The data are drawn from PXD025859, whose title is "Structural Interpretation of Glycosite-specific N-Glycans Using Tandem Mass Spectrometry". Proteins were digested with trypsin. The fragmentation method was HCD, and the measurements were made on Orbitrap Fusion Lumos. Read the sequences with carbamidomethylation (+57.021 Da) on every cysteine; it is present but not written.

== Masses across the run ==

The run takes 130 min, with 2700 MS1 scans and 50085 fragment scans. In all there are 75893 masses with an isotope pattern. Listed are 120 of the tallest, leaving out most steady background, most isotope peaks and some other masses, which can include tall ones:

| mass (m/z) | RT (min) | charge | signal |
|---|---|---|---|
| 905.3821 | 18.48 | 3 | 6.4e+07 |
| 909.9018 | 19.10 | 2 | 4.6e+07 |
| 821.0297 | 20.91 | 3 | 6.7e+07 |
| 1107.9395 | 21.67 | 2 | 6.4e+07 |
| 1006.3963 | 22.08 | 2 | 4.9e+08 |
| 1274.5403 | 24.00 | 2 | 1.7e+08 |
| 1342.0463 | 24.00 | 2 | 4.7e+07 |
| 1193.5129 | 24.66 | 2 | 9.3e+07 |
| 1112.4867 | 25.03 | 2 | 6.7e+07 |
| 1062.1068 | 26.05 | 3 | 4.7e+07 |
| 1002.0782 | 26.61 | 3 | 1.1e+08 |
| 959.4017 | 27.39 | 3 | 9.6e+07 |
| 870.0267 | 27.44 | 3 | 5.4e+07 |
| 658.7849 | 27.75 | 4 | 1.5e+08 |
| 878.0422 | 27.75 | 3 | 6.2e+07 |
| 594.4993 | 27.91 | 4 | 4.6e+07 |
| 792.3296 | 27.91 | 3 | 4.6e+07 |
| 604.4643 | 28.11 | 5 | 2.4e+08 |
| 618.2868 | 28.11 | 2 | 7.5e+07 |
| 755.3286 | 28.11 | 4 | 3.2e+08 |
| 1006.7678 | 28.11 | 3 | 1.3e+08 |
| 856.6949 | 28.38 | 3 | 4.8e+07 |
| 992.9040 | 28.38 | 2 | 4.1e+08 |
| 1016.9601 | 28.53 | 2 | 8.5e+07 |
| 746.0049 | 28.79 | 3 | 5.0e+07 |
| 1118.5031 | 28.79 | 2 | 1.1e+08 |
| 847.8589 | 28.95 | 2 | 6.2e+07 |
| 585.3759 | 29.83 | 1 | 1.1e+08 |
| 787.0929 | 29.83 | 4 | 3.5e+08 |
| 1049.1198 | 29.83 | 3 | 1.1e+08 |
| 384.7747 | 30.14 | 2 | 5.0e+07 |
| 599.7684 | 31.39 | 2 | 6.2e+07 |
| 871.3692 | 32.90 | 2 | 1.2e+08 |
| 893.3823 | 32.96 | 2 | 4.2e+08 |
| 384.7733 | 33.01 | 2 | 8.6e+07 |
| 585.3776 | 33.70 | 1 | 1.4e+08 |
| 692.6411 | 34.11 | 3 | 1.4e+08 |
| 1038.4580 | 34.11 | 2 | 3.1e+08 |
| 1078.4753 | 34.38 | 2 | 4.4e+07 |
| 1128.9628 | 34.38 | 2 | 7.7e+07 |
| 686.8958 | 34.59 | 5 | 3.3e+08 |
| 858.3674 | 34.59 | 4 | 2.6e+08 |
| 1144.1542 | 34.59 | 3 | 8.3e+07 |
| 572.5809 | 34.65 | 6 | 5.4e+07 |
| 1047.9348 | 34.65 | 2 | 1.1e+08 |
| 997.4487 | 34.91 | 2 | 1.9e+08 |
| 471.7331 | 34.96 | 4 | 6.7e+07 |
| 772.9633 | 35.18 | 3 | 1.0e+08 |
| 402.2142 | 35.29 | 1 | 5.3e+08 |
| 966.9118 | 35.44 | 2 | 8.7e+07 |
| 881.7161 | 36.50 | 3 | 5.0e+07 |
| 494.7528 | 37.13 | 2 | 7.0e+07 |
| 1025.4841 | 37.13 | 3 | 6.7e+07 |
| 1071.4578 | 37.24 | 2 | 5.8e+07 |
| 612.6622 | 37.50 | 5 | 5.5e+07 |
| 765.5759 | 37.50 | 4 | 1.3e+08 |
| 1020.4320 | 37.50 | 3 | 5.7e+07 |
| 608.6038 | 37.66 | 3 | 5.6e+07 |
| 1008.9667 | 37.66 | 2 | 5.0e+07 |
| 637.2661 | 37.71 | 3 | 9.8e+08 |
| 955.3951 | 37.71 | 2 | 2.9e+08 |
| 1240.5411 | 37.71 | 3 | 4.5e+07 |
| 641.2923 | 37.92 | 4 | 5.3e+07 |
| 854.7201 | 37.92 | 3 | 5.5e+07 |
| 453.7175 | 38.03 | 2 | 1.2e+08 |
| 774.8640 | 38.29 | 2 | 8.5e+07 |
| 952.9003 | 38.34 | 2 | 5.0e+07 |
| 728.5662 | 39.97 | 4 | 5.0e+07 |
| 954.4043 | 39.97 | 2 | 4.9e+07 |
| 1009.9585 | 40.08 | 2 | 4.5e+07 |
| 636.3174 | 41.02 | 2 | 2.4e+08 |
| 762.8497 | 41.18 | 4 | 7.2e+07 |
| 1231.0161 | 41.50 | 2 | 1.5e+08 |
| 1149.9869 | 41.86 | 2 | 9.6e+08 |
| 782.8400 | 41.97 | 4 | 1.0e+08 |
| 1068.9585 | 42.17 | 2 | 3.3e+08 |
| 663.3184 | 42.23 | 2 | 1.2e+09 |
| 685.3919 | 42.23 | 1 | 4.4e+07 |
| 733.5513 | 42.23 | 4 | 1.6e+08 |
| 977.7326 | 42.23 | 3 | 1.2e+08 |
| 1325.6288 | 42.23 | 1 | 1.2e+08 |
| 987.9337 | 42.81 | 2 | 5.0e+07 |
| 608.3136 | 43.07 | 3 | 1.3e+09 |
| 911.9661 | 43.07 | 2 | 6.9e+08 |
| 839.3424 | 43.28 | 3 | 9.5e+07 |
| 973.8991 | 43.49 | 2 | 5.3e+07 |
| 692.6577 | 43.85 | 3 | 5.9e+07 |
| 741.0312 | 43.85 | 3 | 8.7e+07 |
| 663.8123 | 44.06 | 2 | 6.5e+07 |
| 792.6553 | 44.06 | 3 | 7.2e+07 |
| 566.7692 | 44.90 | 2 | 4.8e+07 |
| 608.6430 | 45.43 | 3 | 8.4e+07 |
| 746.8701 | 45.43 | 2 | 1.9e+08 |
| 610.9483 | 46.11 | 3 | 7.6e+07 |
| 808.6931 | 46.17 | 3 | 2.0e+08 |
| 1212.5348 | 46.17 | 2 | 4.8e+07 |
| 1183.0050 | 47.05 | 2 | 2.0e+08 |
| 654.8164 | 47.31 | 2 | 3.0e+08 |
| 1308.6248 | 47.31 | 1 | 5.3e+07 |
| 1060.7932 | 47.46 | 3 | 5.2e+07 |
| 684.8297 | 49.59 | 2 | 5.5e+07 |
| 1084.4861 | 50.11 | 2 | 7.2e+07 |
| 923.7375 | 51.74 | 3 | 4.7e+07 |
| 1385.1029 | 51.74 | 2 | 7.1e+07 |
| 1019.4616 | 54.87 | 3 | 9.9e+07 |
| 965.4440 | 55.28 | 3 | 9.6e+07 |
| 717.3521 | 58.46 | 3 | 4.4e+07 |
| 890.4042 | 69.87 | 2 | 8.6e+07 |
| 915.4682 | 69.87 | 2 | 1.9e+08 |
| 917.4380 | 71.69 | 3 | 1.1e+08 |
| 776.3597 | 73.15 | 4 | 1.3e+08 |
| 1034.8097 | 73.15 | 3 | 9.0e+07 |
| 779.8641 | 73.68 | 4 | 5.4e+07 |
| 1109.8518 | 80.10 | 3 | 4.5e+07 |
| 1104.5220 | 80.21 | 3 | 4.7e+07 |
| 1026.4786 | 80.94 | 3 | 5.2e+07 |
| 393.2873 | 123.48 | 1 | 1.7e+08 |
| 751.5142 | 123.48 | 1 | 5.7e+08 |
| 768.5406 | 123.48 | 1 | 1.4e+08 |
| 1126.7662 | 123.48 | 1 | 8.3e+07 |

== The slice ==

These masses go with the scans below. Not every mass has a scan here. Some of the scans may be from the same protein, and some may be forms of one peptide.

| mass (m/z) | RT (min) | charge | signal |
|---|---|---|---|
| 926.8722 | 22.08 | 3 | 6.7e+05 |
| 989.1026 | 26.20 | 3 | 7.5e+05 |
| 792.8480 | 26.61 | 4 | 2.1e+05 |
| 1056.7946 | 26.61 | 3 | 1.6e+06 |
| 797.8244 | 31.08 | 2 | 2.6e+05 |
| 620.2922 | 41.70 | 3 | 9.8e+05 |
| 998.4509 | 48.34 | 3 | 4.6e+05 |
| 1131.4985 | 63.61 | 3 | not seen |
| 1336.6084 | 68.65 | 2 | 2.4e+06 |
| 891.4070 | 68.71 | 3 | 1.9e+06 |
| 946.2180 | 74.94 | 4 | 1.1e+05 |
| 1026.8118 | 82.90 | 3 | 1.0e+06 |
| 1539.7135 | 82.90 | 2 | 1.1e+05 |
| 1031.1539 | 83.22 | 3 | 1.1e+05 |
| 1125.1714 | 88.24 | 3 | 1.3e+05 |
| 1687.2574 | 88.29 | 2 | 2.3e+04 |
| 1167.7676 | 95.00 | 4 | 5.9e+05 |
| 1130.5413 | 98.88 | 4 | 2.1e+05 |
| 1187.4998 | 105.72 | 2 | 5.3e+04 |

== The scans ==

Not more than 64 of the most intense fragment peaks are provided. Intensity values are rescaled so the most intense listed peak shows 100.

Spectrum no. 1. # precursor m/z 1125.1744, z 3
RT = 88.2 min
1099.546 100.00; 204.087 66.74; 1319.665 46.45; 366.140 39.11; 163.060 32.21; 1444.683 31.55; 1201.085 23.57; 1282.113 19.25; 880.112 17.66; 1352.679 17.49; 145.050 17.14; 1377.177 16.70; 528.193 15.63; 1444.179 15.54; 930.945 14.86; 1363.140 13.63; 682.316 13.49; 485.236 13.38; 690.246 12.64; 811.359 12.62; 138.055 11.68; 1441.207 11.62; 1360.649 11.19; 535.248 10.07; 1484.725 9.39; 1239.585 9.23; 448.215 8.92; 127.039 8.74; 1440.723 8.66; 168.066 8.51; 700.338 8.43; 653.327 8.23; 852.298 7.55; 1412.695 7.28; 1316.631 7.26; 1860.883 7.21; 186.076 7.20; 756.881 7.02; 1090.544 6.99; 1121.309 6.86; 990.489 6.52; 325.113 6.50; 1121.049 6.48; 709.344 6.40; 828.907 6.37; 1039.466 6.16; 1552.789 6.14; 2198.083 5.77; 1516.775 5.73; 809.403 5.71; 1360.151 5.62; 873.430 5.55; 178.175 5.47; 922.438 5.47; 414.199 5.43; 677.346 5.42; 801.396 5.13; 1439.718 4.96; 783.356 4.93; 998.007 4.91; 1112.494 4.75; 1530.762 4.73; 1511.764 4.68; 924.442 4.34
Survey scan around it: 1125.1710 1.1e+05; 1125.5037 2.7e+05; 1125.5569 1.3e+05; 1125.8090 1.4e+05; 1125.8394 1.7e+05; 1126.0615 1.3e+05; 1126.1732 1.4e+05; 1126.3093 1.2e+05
Sequences that fit:
#1 TNNISILLSDLEFSDTGR carrying about 1379 Da of N-glycan of unsettled composition [0.90]
Fragment assignments: HexNAc fragment oxonium at 138.06, HexNAc-2H2O oxonium at 168.07, HexNAc-H2O oxonium at 186.08, HexNAc oxonium at 204.09, HexHexNAc oxonium at 366.14, y4 at 448.22, Hex2HexNAc oxonium at 528.19, y5 at 535.25, y6 at 682.32, y7 at 811.36, y8 at 924.44, Y0++ at 998.01, y9 at 1039.47, Y1++ at 1099.55, Y2++ at 1201.09, y11 at 1239.59, Y3++ at 1282.11, y12 at 1352.68, Y4++ at 1363.14, b14-NH3 at 1530.76, y14 at 1552.79, Y1 at 2198.08

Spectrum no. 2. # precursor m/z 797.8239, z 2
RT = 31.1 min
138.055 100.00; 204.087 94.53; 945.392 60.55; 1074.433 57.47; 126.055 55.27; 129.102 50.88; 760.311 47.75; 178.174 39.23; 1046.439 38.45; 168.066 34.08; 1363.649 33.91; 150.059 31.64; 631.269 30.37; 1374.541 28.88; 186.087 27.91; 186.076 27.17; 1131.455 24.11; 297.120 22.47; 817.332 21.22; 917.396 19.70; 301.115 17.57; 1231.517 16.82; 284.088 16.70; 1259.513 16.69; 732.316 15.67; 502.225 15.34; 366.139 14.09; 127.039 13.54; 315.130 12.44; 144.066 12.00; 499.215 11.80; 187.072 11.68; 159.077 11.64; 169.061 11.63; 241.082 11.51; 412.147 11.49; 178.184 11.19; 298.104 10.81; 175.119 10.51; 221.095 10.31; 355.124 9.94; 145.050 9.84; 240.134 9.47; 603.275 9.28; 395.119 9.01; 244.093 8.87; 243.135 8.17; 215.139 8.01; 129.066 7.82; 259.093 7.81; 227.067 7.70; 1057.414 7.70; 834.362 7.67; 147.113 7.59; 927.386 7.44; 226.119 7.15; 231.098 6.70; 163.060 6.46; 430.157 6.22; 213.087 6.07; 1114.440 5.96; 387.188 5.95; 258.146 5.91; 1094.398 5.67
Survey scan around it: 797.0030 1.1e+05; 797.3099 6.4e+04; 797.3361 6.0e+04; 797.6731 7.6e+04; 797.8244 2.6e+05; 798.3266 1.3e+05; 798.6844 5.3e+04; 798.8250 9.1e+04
Sequences that fit:
#1 SREEEEGQEGQDAM [0.99]
Fragment assignments: y1 at 150.06, y2 at 221.10, internal-EGQ-H2O at 297.12, internal-GQD at 301.12, internal-EGQ at 315.13, internal-EGQD at 430.16, b4 at 502.23, a5 at 603.28, b5 at 631.27, a6 at 732.32, b6 at 760.31, b7 at 817.33, a8 at 917.40, b8-H2O at 927.39, b8 at 945.39, a9 at 1046.44, b9-NH3 at 1057.41, b9 at 1074.43, b10 at 1131.46, a11 at 1231.52, b11 at 1259.51, b12 at 1374.54

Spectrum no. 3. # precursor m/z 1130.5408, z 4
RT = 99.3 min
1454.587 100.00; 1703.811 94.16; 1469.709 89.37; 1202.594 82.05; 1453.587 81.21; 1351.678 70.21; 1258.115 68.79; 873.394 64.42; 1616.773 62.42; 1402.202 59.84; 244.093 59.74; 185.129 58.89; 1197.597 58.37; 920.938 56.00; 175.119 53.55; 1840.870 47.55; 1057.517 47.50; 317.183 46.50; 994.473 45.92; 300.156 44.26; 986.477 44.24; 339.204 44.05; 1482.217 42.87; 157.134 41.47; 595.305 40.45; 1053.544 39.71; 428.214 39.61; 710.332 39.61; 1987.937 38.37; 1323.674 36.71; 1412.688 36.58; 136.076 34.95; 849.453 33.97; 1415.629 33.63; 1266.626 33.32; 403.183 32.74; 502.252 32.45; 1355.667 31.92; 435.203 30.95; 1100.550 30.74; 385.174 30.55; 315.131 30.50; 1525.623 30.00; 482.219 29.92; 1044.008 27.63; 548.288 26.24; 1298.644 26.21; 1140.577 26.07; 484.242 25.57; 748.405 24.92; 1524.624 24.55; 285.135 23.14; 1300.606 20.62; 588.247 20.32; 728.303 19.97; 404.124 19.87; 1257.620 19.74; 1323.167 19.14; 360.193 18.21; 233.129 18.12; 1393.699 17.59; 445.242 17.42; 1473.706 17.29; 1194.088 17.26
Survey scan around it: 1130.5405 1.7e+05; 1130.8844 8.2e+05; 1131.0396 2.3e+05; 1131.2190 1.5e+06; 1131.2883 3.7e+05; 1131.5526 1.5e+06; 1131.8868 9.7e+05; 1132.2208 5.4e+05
Sequences that fit:
#1 ANEFAEYVGKLGVGNDSHVVVYDGSDQGLFSAPRVWWM(+15.99)FR [0.60]
#2 something else [0.40]
Fragment assignments: imm Y at 136.08, y1 at 175.12, b3 at 315.13, b19++ at 994.47, b20++ at 1044.01, y21-H2O++ at 1257.62, y21-NH3++ at 1258.12, y21++ at 1266.63, y10 at 1351.68, b33-NH3++ at 1703.81, b19 at 1987.94
Probably co-isolated: LADQCTGLQGFLVFHSFGGGTGSGFTSLLMER/3 at m/z 1130.88, with b2 at 185.13, b3 at 300.16, b4 at 428.21, y3 at 435.20, y4 at 548.29, b5 at 588.25, y6 at 748.41, y7 at 849.45, y9 at 1053.54, y10 at 1140.58, y11 at 1197.60, y12 at 1298.64, y13 at 1355.67, y14 at 1412.69, y15 at 1469.71, y16 at 1616.77, y18 at 1840.87

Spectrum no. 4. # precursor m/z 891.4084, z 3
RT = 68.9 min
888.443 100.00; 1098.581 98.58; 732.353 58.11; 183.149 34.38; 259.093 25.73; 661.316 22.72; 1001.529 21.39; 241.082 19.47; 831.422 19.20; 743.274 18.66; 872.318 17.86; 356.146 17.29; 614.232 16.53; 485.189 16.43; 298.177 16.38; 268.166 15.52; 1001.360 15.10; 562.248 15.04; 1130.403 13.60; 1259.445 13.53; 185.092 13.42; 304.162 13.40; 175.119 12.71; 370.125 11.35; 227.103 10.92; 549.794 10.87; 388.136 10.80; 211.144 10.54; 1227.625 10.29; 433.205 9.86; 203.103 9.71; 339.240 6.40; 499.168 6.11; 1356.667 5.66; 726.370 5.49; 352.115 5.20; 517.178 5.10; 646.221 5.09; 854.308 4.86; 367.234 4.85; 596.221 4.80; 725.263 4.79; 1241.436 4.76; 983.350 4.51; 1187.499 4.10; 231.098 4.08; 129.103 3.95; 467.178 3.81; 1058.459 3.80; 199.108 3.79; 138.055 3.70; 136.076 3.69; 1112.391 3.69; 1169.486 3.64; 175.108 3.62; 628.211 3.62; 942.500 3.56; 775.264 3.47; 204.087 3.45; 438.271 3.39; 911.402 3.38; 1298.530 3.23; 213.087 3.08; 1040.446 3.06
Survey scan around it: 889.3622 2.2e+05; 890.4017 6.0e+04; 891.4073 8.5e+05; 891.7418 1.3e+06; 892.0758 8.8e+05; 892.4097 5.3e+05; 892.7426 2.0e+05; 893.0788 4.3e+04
Sequences that fit:
#1 TTIPEEEEEEEEEPIGVAVEEER [0.99]
Fragment assignments: a2 at 175.11, y1 at 175.12, internal-IP-CO at 183.15, b2-H2O at 185.09, internal-PE-CO at 199.11, b2 at 203.10, internal-IP at 211.14, internal-PE at 227.10, internal-EE-CO at 231.10, internal-EE-H2O at 241.08, internal-EE at 259.09, internal-PIG at 268.17, b3-H2O at 298.18, y2 at 304.16, internal-PEE at 356.15, internal-PIGV at 367.23, internal-EEE-H2O at 370.13, internal-EEE at 388.14, y3 at 433.21, internal-PIGVA at 438.27, internal-PEEE at 485.19, internal-EEEE at 517.18, y10++ at 549.79, y4 at 562.25, internal-PEEEE at 614.23, y5 at 661.32, y6 at 732.35, internal-PEEEEE at 743.27, y7 at 831.42, y8 at 888.44, b8-H2O at 911.40, y9 at 1001.53, b9-H2O at 1040.45, b9 at 1058.46, y10 at 1098.58, b10-H2O at 1169.49, b10 at 1187.50, y11 at 1227.63, b11-H2O at 1298.53, y12 at 1356.67

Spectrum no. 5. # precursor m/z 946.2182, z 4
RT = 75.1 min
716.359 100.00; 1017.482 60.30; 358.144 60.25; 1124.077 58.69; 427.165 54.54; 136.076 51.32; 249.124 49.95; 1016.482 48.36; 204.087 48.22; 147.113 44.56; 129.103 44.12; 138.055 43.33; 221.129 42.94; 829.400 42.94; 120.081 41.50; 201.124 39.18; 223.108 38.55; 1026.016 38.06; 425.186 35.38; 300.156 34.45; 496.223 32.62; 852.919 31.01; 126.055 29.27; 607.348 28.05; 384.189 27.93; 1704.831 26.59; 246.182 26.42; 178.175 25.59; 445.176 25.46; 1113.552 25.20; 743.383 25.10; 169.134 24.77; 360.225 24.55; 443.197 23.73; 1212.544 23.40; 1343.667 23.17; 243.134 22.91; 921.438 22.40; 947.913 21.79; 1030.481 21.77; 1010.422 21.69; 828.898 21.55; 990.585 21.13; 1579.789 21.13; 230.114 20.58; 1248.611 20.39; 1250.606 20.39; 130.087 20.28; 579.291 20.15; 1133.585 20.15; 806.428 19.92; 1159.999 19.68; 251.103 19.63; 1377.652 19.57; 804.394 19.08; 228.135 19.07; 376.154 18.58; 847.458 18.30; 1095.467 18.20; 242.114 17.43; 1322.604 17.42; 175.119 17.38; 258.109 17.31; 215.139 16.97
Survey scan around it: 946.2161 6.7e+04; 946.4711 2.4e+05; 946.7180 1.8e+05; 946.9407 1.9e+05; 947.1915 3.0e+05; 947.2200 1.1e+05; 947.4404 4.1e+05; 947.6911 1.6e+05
Sequences that fit:
#1 TFVQTQSAQGSGVEDPVGEVSVHVELFTHPGTGEQK [0.60]
#2 something else [0.40]
Fragment assignments: imm F at 120.08, y1-H2O at 129.10, y1-NH3 at 130.09, y1 at 147.11, a2 at 221.13, b2 at 249.12, y7 at 716.36, y19++ at 1026.02, y21++ at 1124.08, y12 at 1343.67, y14 at 1579.79
Probably co-isolated: EVM(+15.99)SVSYASTNLEWLHGCPPPYHTFEEPTYVK/4 at m/z 946.94, with y2 at 246.18, b3 at 376.15, y5 at 607.35, y9 at 1113.55, y10 at 1250.61, y14 at 1704.83

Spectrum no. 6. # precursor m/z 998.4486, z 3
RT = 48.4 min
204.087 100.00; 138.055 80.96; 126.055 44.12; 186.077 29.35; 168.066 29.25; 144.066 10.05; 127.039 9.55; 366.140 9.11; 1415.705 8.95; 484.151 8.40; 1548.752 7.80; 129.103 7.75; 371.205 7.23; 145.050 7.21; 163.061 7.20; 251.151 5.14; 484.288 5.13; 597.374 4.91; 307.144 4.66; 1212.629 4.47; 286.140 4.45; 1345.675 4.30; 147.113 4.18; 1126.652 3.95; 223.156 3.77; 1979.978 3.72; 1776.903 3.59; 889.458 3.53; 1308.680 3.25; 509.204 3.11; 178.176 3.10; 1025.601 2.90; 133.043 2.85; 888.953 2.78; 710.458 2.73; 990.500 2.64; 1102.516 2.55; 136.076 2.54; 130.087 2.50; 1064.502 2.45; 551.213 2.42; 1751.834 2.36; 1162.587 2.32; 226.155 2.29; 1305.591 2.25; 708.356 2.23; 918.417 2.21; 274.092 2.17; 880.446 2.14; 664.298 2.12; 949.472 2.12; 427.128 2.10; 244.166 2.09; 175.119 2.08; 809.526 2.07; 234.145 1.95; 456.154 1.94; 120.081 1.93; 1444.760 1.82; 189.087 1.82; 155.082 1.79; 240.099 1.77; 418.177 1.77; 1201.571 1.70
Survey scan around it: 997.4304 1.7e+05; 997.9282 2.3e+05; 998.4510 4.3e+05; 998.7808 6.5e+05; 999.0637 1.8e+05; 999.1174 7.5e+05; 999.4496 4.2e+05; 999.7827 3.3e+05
Sequences that fit:
#1 FTCN(+1216.42)QTTDVIIIHSK [0.90]
Fragment assignments: imm F at 120.08, y1-H2O at 129.10, y1-NH3 at 130.09, imm C(cam) at 133.04, HexNAc fragment oxonium at 138.06, HexNAc fragment oxonium at 144.07, y1 at 147.11, HexNAc-2H2O oxonium at 168.07, HexNAc-H2O oxonium at 186.08, HexNAc oxonium at 204.09, internal-IH-CO at 223.16, y2 at 234.15, internal-IH at 251.15, HexHexNAc oxonium at 366.14, y3 at 371.21, y4 at 484.29, y5 at 597.37, y6 at 710.46, y7 at 809.53, Y0++ at 888.95, Y0++ isotope at 889.46, Y1++ at 990.50, y9 at 1025.60, y10 at 1126.65, Y0 at 1776.90, Y1 at 1979.98

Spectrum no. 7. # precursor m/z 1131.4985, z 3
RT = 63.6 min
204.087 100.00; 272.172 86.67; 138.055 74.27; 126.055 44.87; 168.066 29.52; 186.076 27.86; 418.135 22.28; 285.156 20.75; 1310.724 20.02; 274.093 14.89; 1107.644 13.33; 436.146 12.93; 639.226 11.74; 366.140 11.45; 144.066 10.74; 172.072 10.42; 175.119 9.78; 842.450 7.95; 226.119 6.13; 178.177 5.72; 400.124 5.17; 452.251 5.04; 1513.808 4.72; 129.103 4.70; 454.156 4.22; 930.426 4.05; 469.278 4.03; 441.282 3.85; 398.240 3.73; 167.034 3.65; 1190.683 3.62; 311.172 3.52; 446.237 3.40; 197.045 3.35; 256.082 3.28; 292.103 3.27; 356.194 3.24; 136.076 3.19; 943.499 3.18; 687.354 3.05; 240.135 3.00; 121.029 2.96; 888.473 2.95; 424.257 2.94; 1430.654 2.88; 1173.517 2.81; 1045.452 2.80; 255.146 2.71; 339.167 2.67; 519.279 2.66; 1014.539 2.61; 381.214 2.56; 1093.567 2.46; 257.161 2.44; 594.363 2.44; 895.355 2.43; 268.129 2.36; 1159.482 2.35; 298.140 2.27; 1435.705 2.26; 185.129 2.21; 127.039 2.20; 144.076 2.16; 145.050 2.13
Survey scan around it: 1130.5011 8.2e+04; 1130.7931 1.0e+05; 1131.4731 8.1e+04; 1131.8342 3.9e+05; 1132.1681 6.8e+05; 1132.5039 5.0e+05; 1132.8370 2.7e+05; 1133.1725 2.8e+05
Sequences that fit:
#1 NGILAIEGTGSDVDDDMSGDEKQDNESNVDPR [0.90]
Fragment assignments: a2 at 144.08, b2 at 172.07, y1 at 175.12, y2-NH3 at 255.15, a3 at 257.16, b3-NH3 at 268.13, y2 at 272.17, b3 at 285.16, b4-NH3 at 381.21, b4 at 398.24, a5 at 441.28, b5-NH3 at 452.25, b5 at 469.28, y8 at 930.43, y9 at 1045.45, y10 at 1173.52, y12 at 1430.65

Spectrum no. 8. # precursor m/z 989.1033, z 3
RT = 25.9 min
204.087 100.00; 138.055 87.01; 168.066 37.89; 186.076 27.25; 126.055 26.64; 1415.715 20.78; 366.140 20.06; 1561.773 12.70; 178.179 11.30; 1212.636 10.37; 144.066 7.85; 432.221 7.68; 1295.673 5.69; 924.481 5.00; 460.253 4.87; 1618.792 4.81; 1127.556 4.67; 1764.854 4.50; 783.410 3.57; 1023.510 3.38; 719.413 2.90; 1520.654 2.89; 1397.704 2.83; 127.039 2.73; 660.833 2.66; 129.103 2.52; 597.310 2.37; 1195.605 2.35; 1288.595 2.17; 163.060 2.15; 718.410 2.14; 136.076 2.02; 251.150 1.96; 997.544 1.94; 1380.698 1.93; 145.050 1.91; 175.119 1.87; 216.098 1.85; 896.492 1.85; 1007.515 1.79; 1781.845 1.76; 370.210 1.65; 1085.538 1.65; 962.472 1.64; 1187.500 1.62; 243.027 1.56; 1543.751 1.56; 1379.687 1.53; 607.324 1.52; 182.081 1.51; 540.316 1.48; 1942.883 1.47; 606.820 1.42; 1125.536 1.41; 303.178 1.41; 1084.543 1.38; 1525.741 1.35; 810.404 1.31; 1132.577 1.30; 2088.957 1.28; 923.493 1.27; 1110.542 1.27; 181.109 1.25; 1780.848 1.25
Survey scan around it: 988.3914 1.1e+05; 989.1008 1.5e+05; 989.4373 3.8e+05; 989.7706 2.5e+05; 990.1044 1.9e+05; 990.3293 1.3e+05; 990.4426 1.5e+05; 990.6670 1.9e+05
Sequences that fit:
#1 NTTISVHPSTR with an N-glycan of about 1753 Da, composition not settled [0.90]
Fragment assignments: HexNAc fragment oxonium at 138.06, HexNAc fragment oxonium at 144.07, HexNAc-2H2O oxonium at 168.07, y1 at 175.12, HexNAc-H2O oxonium at 186.08, HexNAc oxonium at 204.09, b2 at 216.10, HexHexNAc oxonium at 366.14, y4 at 460.25, y5 at 597.31, Y0++ at 606.82, Y0++ isotope at 607.32, y7 at 783.41, y8 at 896.49, y9 at 997.54, Y0 at 1212.64, Y1 at 1415.72, Y1+Fuc at 1561.77, Y2 at 1618.79, Y2+Fuc at 1764.85, Y3 at 1780.85, Y3 isotope at 1781.85, Y4 at 1942.88

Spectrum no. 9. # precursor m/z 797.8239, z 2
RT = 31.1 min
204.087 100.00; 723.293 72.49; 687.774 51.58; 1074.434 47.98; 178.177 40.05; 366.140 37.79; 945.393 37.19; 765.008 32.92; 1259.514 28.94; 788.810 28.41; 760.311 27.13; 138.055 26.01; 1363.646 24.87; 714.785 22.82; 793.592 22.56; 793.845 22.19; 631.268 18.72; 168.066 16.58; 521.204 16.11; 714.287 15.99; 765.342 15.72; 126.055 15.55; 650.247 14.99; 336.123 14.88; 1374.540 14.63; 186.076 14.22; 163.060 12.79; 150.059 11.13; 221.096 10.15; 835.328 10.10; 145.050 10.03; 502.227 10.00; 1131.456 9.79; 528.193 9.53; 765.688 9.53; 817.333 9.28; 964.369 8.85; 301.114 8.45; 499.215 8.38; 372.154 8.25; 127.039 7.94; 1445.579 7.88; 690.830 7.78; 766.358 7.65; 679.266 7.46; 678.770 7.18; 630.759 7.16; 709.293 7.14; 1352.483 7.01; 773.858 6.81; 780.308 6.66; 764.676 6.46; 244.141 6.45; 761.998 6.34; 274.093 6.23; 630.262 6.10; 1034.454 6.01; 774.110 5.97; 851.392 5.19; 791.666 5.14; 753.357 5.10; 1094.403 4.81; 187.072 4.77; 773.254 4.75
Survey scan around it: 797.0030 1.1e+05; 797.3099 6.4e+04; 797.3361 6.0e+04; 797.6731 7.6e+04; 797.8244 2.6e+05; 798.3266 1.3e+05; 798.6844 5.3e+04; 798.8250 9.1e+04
The same precursor as scan 2 and at about the same time. Shared peaks include that scan's b7, b8, b9, b10, b11, b12, y1 and y2.
Sequences that fit:
#1 SREEEEGQEGQDAM [0.99]
Fragment assignments: y1 at 150.06, internal-EG at 187.07, y2 at 221.10, b2 at 244.14, internal-GQD at 301.11, y3 at 336.12, internal-GQEG at 372.15, b4 at 502.23, y5 at 521.20, b11++ at 630.26, b11++ isotope at 630.76, b5 at 631.27, y6 at 650.25, b12-H2O++ at 678.77, b12-NH3++ at 679.27, b12++ at 687.77, b13-H2O++ at 714.29, b13-NH3++ at 714.79, b13++ at 723.29, b6 at 760.31, parent-H2O++ at 788.81, b7 at 817.33, y8 at 835.33, b8 at 945.39, y9 at 964.37, b9 at 1074.43, b10 at 1131.46, b11 at 1259.51, b12 at 1374.54, b13 at 1445.58

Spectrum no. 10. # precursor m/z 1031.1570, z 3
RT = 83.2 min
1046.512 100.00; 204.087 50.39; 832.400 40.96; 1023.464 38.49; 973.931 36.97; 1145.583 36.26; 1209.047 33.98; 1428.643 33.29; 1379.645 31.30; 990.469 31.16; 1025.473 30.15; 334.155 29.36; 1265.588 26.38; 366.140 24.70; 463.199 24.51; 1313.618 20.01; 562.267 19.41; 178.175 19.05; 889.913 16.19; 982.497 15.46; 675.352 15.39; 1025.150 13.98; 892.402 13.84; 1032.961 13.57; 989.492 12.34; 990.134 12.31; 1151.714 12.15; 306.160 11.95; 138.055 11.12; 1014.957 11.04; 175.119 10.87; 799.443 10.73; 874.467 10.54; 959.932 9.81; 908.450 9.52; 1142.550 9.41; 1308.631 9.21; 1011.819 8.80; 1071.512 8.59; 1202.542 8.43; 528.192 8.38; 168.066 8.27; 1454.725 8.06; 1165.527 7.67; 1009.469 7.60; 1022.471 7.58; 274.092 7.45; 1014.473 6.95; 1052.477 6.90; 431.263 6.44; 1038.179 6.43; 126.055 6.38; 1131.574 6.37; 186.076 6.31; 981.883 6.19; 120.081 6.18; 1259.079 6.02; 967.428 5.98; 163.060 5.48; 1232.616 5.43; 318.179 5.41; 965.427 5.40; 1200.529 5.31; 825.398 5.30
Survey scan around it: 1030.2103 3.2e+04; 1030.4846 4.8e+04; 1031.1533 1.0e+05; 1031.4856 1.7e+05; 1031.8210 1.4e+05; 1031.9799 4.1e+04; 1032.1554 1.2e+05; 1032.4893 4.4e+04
Sequences that fit:
#1 FWEVISDEHGIDPSGNYVGDSDLQLE(+14.02)R [0.90]
Fragment assignments: imm F at 120.08, y1 at 175.12, a2 at 306.16, y2 at 318.18, b2 at 334.16, y3 at 431.26, b3 at 463.20, b4 at 562.27, b5 at 675.35, y15++ at 832.40, y7 at 874.47, y16++ at 889.91, b16++ at 892.40, b17-NH3++ at 965.43, b17++ at 973.93, y8 at 989.49, b18-NH3++ at 1014.96, b18++ at 1023.46, parent-H2O+++ at 1025.15, parent-NH3+++ at 1025.47, y9 at 1046.51, y10 at 1145.58, y21++ at 1165.53, b10 at 1200.53, y22++ at 1209.05, y23++ at 1265.59, b11 at 1313.62, y25++ at 1379.65, b12 at 1428.64

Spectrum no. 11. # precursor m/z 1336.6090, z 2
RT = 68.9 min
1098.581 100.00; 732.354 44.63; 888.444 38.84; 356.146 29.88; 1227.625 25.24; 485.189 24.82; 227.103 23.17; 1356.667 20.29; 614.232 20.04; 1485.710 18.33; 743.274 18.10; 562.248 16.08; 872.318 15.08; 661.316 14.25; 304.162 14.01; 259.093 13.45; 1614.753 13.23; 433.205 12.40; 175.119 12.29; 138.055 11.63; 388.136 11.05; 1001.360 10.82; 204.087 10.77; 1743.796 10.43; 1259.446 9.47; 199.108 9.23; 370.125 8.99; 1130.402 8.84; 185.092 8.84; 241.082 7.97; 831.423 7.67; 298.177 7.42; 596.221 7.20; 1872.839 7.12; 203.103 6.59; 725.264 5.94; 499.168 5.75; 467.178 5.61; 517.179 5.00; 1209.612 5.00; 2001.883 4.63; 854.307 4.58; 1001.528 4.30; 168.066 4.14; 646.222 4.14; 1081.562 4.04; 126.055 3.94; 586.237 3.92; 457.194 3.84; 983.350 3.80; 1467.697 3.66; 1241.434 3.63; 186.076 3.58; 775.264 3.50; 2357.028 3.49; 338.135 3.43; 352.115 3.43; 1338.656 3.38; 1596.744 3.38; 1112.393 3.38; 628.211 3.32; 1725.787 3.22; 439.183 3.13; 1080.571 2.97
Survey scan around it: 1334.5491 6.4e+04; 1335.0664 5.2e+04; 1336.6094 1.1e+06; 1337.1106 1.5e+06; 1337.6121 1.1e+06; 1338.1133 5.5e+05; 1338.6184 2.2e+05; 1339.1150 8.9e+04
The same neutral mass as scan 4, in a different charge state and at about the same time. The peaks in common include scan 4's y5, y6, y7, y8, y9, y10, y11 and y12.
Sequences that fit:
#1 TTIPEEEEEEEEEPIGVAVEEER [0.99]
Fragment assignments: y1 at 175.12, b2-H2O at 185.09, internal-PE-CO at 199.11, b2 at 203.10, internal-PE at 227.10, internal-EE-H2O at 241.08, internal-EE at 259.09, b3-H2O at 298.18, y2 at 304.16, internal-PEE-H2O at 338.14, internal-PEE at 356.15, internal-EEE-H2O at 370.13, internal-EEE at 388.14, y3 at 433.21, internal-PEEE at 485.19, internal-EEEE at 517.18, y4 at 562.25, internal-PEEEE at 614.23, y5 at 661.32, y6 at 732.35, internal-PEEEEE at 743.27, y7 at 831.42, y8 at 888.44, y9 at 1001.53, y10-H2O at 1080.57, y10-NH3 at 1081.56, y10 at 1098.58, y11-H2O at 1209.61, y11 at 1227.63, y12-H2O at 1338.66, y12 at 1356.67, y13-H2O at 1467.70, y13 at 1485.71, y14-H2O at 1596.74, y14 at 1614.75, y15-H2O at 1725.79, y15 at 1743.80, y16 at 1872.84, y17 at 2001.88, y20 at 2357.03

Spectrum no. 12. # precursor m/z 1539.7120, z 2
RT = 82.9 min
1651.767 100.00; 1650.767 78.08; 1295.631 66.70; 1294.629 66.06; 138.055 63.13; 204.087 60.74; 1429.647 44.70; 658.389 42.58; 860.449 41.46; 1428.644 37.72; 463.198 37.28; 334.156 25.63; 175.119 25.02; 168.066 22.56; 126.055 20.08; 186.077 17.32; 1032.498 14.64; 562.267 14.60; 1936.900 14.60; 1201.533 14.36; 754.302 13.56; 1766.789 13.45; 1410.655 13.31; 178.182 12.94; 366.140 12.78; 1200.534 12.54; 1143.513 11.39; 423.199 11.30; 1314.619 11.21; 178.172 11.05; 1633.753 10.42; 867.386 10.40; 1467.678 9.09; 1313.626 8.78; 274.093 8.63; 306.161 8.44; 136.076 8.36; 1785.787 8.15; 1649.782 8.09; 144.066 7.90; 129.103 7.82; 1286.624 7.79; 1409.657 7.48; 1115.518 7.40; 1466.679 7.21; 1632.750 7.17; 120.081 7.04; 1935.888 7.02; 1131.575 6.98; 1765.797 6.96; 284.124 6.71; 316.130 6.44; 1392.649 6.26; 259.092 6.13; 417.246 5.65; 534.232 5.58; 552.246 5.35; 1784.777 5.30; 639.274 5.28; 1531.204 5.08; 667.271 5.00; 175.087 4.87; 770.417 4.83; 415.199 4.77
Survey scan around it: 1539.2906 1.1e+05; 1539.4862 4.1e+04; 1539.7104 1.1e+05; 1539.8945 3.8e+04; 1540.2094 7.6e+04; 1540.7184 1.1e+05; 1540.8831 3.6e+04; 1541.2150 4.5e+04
Relative to scan 10, this peptide measures about 13.04 Da lighter. The peaks in common include that scan's b2, b3, b4, b10, b11, b12 and y1.
Sequences that fit:
#1 FWEVISDEHGIDPSGN(+0.98)YVGDSDLQLER [0.99]
Fragment assignments: imm F at 120.08, imm Y at 136.08, y1 at 175.12, a2 at 306.16, internal-WE at 316.13, b2 at 334.16, internal-WEV at 415.20, y3 at 417.25, internal-HGID at 423.20, b3 at 463.20, b4 at 562.27, y5 at 658.39, y7 at 860.45, y9 at 1032.50, a9 at 1115.52, y10 at 1131.58, b9 at 1143.51, b10 at 1200.53, b10 isotope at 1201.53, y11 at 1294.63, y11 isotope at 1295.63, b11 at 1313.63, b11 isotope at 1314.62, y12 at 1409.66, b12 at 1428.64, b12 isotope at 1429.65, y13 at 1466.68, y13 isotope at 1467.68, parent-NH3++ at 1531.20, y15-H2O at 1632.75, y15-H2O isotope at 1633.75, y15 at 1650.77, y15 isotope at 1651.77, y16 at 1765.80, y16 isotope at 1766.79, b16 at 1784.78, b16 isotope at 1785.79, y18 at 1935.89, y18 isotope at 1936.90

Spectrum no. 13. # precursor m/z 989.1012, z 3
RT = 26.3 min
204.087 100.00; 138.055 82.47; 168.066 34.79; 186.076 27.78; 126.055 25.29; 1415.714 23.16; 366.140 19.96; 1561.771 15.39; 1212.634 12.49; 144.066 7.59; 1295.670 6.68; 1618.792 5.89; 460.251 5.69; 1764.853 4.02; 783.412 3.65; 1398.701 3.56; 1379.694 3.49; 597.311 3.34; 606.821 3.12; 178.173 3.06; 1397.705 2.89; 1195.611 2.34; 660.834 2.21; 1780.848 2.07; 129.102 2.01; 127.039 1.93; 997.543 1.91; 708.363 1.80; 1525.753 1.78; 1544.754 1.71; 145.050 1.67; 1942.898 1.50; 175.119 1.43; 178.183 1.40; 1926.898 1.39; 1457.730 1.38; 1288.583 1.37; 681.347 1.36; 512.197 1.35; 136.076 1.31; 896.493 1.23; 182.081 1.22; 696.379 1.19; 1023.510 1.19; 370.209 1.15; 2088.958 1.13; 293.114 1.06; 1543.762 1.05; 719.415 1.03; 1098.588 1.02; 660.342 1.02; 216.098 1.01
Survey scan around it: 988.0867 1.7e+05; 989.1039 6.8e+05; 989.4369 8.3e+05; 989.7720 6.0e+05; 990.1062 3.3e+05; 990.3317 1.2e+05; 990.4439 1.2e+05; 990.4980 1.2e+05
Sequences that fit:
#1 NTTISVHPSTR with an N-glycan of about 1753 Da, composition not settled [0.90]
Fragment assignments: HexNAc fragment oxonium at 138.06, HexNAc fragment oxonium at 144.07, HexNAc-2H2O oxonium at 168.07, y1 at 175.12, HexNAc-H2O oxonium at 186.08, HexNAc oxonium at 204.09, b2 at 216.10, HexHexNAc oxonium at 366.14, y4 at 460.25, HexHexNAcFuc oxonium at 512.20, y5 at 597.31, Y0++ at 606.82, y6 at 696.38, Y1++ at 708.36, y7 at 783.41, y8 at 896.49, y9 at 997.54, y10 at 1098.59, Y0 at 1212.63, Y1 at 1415.71, Y1+Fuc at 1561.77, Y2 at 1618.79, Y2+Fuc at 1764.85, Y3 at 1780.85, Y4 at 1942.90

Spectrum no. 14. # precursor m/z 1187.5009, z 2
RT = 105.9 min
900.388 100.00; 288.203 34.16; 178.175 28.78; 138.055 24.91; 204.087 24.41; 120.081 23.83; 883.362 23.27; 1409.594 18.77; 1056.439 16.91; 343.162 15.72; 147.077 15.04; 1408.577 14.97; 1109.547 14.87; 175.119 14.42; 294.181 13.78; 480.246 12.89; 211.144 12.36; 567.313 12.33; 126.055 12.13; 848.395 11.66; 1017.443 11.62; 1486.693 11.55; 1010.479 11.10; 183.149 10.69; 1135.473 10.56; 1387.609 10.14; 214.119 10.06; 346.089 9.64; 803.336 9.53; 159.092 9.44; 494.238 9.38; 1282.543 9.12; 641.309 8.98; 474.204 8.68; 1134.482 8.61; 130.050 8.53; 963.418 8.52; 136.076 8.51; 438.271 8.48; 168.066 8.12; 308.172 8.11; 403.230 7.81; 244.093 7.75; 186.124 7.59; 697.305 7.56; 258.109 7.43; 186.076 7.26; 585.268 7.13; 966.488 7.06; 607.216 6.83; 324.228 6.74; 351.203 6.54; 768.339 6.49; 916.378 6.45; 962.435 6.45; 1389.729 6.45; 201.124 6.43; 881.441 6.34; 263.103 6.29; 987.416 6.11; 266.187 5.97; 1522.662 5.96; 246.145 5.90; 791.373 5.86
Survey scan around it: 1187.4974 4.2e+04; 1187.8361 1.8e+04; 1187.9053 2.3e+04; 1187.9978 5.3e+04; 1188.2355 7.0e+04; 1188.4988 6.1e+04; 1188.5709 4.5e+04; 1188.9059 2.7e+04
Sequences that fit:
#1 AVHADFFNDFEDLFDDDDVQ [0.90]
Fragment assignments: imm F at 120.08, y1-NH3 at 130.05, y1 at 147.08, y2 at 246.15, b3 at 308.17, y3-H2O at 343.16, b5 at 494.24, b6 at 641.31, b9 at 1017.44, b12 at 1408.58

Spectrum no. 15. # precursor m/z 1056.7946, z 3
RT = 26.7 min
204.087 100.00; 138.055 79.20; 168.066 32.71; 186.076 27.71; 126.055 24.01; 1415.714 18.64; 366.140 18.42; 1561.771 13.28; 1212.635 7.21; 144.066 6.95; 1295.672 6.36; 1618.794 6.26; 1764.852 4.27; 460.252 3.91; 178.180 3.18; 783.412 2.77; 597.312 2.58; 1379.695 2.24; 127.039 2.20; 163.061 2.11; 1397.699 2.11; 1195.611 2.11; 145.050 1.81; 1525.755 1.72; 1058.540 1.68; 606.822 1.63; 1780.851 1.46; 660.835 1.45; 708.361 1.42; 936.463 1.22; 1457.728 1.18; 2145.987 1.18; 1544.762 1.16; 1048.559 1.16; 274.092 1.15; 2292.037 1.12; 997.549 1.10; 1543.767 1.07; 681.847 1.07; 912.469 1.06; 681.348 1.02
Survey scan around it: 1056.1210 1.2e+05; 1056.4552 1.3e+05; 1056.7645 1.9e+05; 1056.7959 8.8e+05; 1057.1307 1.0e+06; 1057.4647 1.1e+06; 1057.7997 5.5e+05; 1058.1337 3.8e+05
Sequences that fit:
#1 NTTISVHPSTR carrying about 1956 Da of N-glycan of unsettled composition [0.90]
Fragment assignments: HexNAc fragment oxonium at 138.06, HexNAc fragment oxonium at 144.07, HexNAc-2H2O oxonium at 168.07, HexNAc-H2O oxonium at 186.08, HexNAc oxonium at 204.09, HexHexNAc oxonium at 366.14, y4 at 460.25, y5 at 597.31, Y0++ at 606.82, Y1++ at 708.36, y7 at 783.41, y9 at 997.55, Y0 at 1212.64, Y1 at 1415.71, Y1+Fuc at 1561.77, Y2 at 1618.79, Y2+Fuc at 1764.85, Y3 at 1780.85

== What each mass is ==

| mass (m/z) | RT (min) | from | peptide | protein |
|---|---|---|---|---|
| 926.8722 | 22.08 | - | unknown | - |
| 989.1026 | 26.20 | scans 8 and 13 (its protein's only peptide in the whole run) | NTTISVHPSTR, glycosylated (about 1753 Da of glycan, composition uncertain) | Vcam1 (rests on one peptide) |
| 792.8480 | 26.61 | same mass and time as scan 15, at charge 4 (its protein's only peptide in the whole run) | NTTISVHPSTR, glycosylated (about 1956 Da of glycan, composition uncertain) | Vcam1 (rests on one peptide) |
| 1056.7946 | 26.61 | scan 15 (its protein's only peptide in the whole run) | NTTISVHPSTR carrying about 1956 Da of N-glycan of unsettled composition | Vcam1 (rests on one peptide) |
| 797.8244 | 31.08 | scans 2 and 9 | SREEEEGQEGQDAM | Unc13a |
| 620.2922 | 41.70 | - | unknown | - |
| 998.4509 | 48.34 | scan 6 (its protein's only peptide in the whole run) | FTCN(+1216.42)QTTDVIIIHSK | Anpep (rests on one peptide) |
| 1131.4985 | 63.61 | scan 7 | NGILAIEGTGSDVDDDMSGDEKQDNESNVDPR | Usp9x |
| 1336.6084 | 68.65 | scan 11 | TTIPEEEEEEEEEPIGVAVEEER | Lmnb1 |
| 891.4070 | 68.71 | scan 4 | TTIPEEEEEEEEEPIGVAVEEER | Lmnb1 |
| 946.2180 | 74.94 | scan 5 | TFVQTQSAQGSGVEDPVGEVSVHVELFTHPGTGEQK (uncertain) | Unc13a, if the peptide is right |
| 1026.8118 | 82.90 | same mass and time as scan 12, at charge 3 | FWEVISDEHGIDPSGN(+0.98)YVGDSDLQLER | Tubb3 (or a close relative) |
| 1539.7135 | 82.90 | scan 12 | FWEVISDEHGIDPSGN(+0.98)YVGDSDLQLER | Tubb3 (or a close relative) |
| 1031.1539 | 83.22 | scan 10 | FWEVISDEHGIDPSGNYVGDSDLQLE(+14.02)R | Tubb3 (or a close relative) |
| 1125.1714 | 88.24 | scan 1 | TNNISILLSDLEFSDTGR carrying about 1379 Da of N-glycan of unsettled composition | Scn4b |
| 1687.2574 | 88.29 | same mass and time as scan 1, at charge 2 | TNNISILLSDLEFSDTGR plus an N-glycan near 1379 Da; its composition is open | Scn4b |
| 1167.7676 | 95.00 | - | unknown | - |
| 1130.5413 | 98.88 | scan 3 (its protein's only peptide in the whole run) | ANEFAEYVGKLGVGNDSHVVVYDGSDQGLFSAPRVWWM(+15.99)FR (uncertain) | MPST, if the peptide is right (rests on one peptide) |
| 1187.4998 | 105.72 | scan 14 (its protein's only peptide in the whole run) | AVHADFFNDFEDLFDDDDVQ | Cops9 (rests on one peptide) |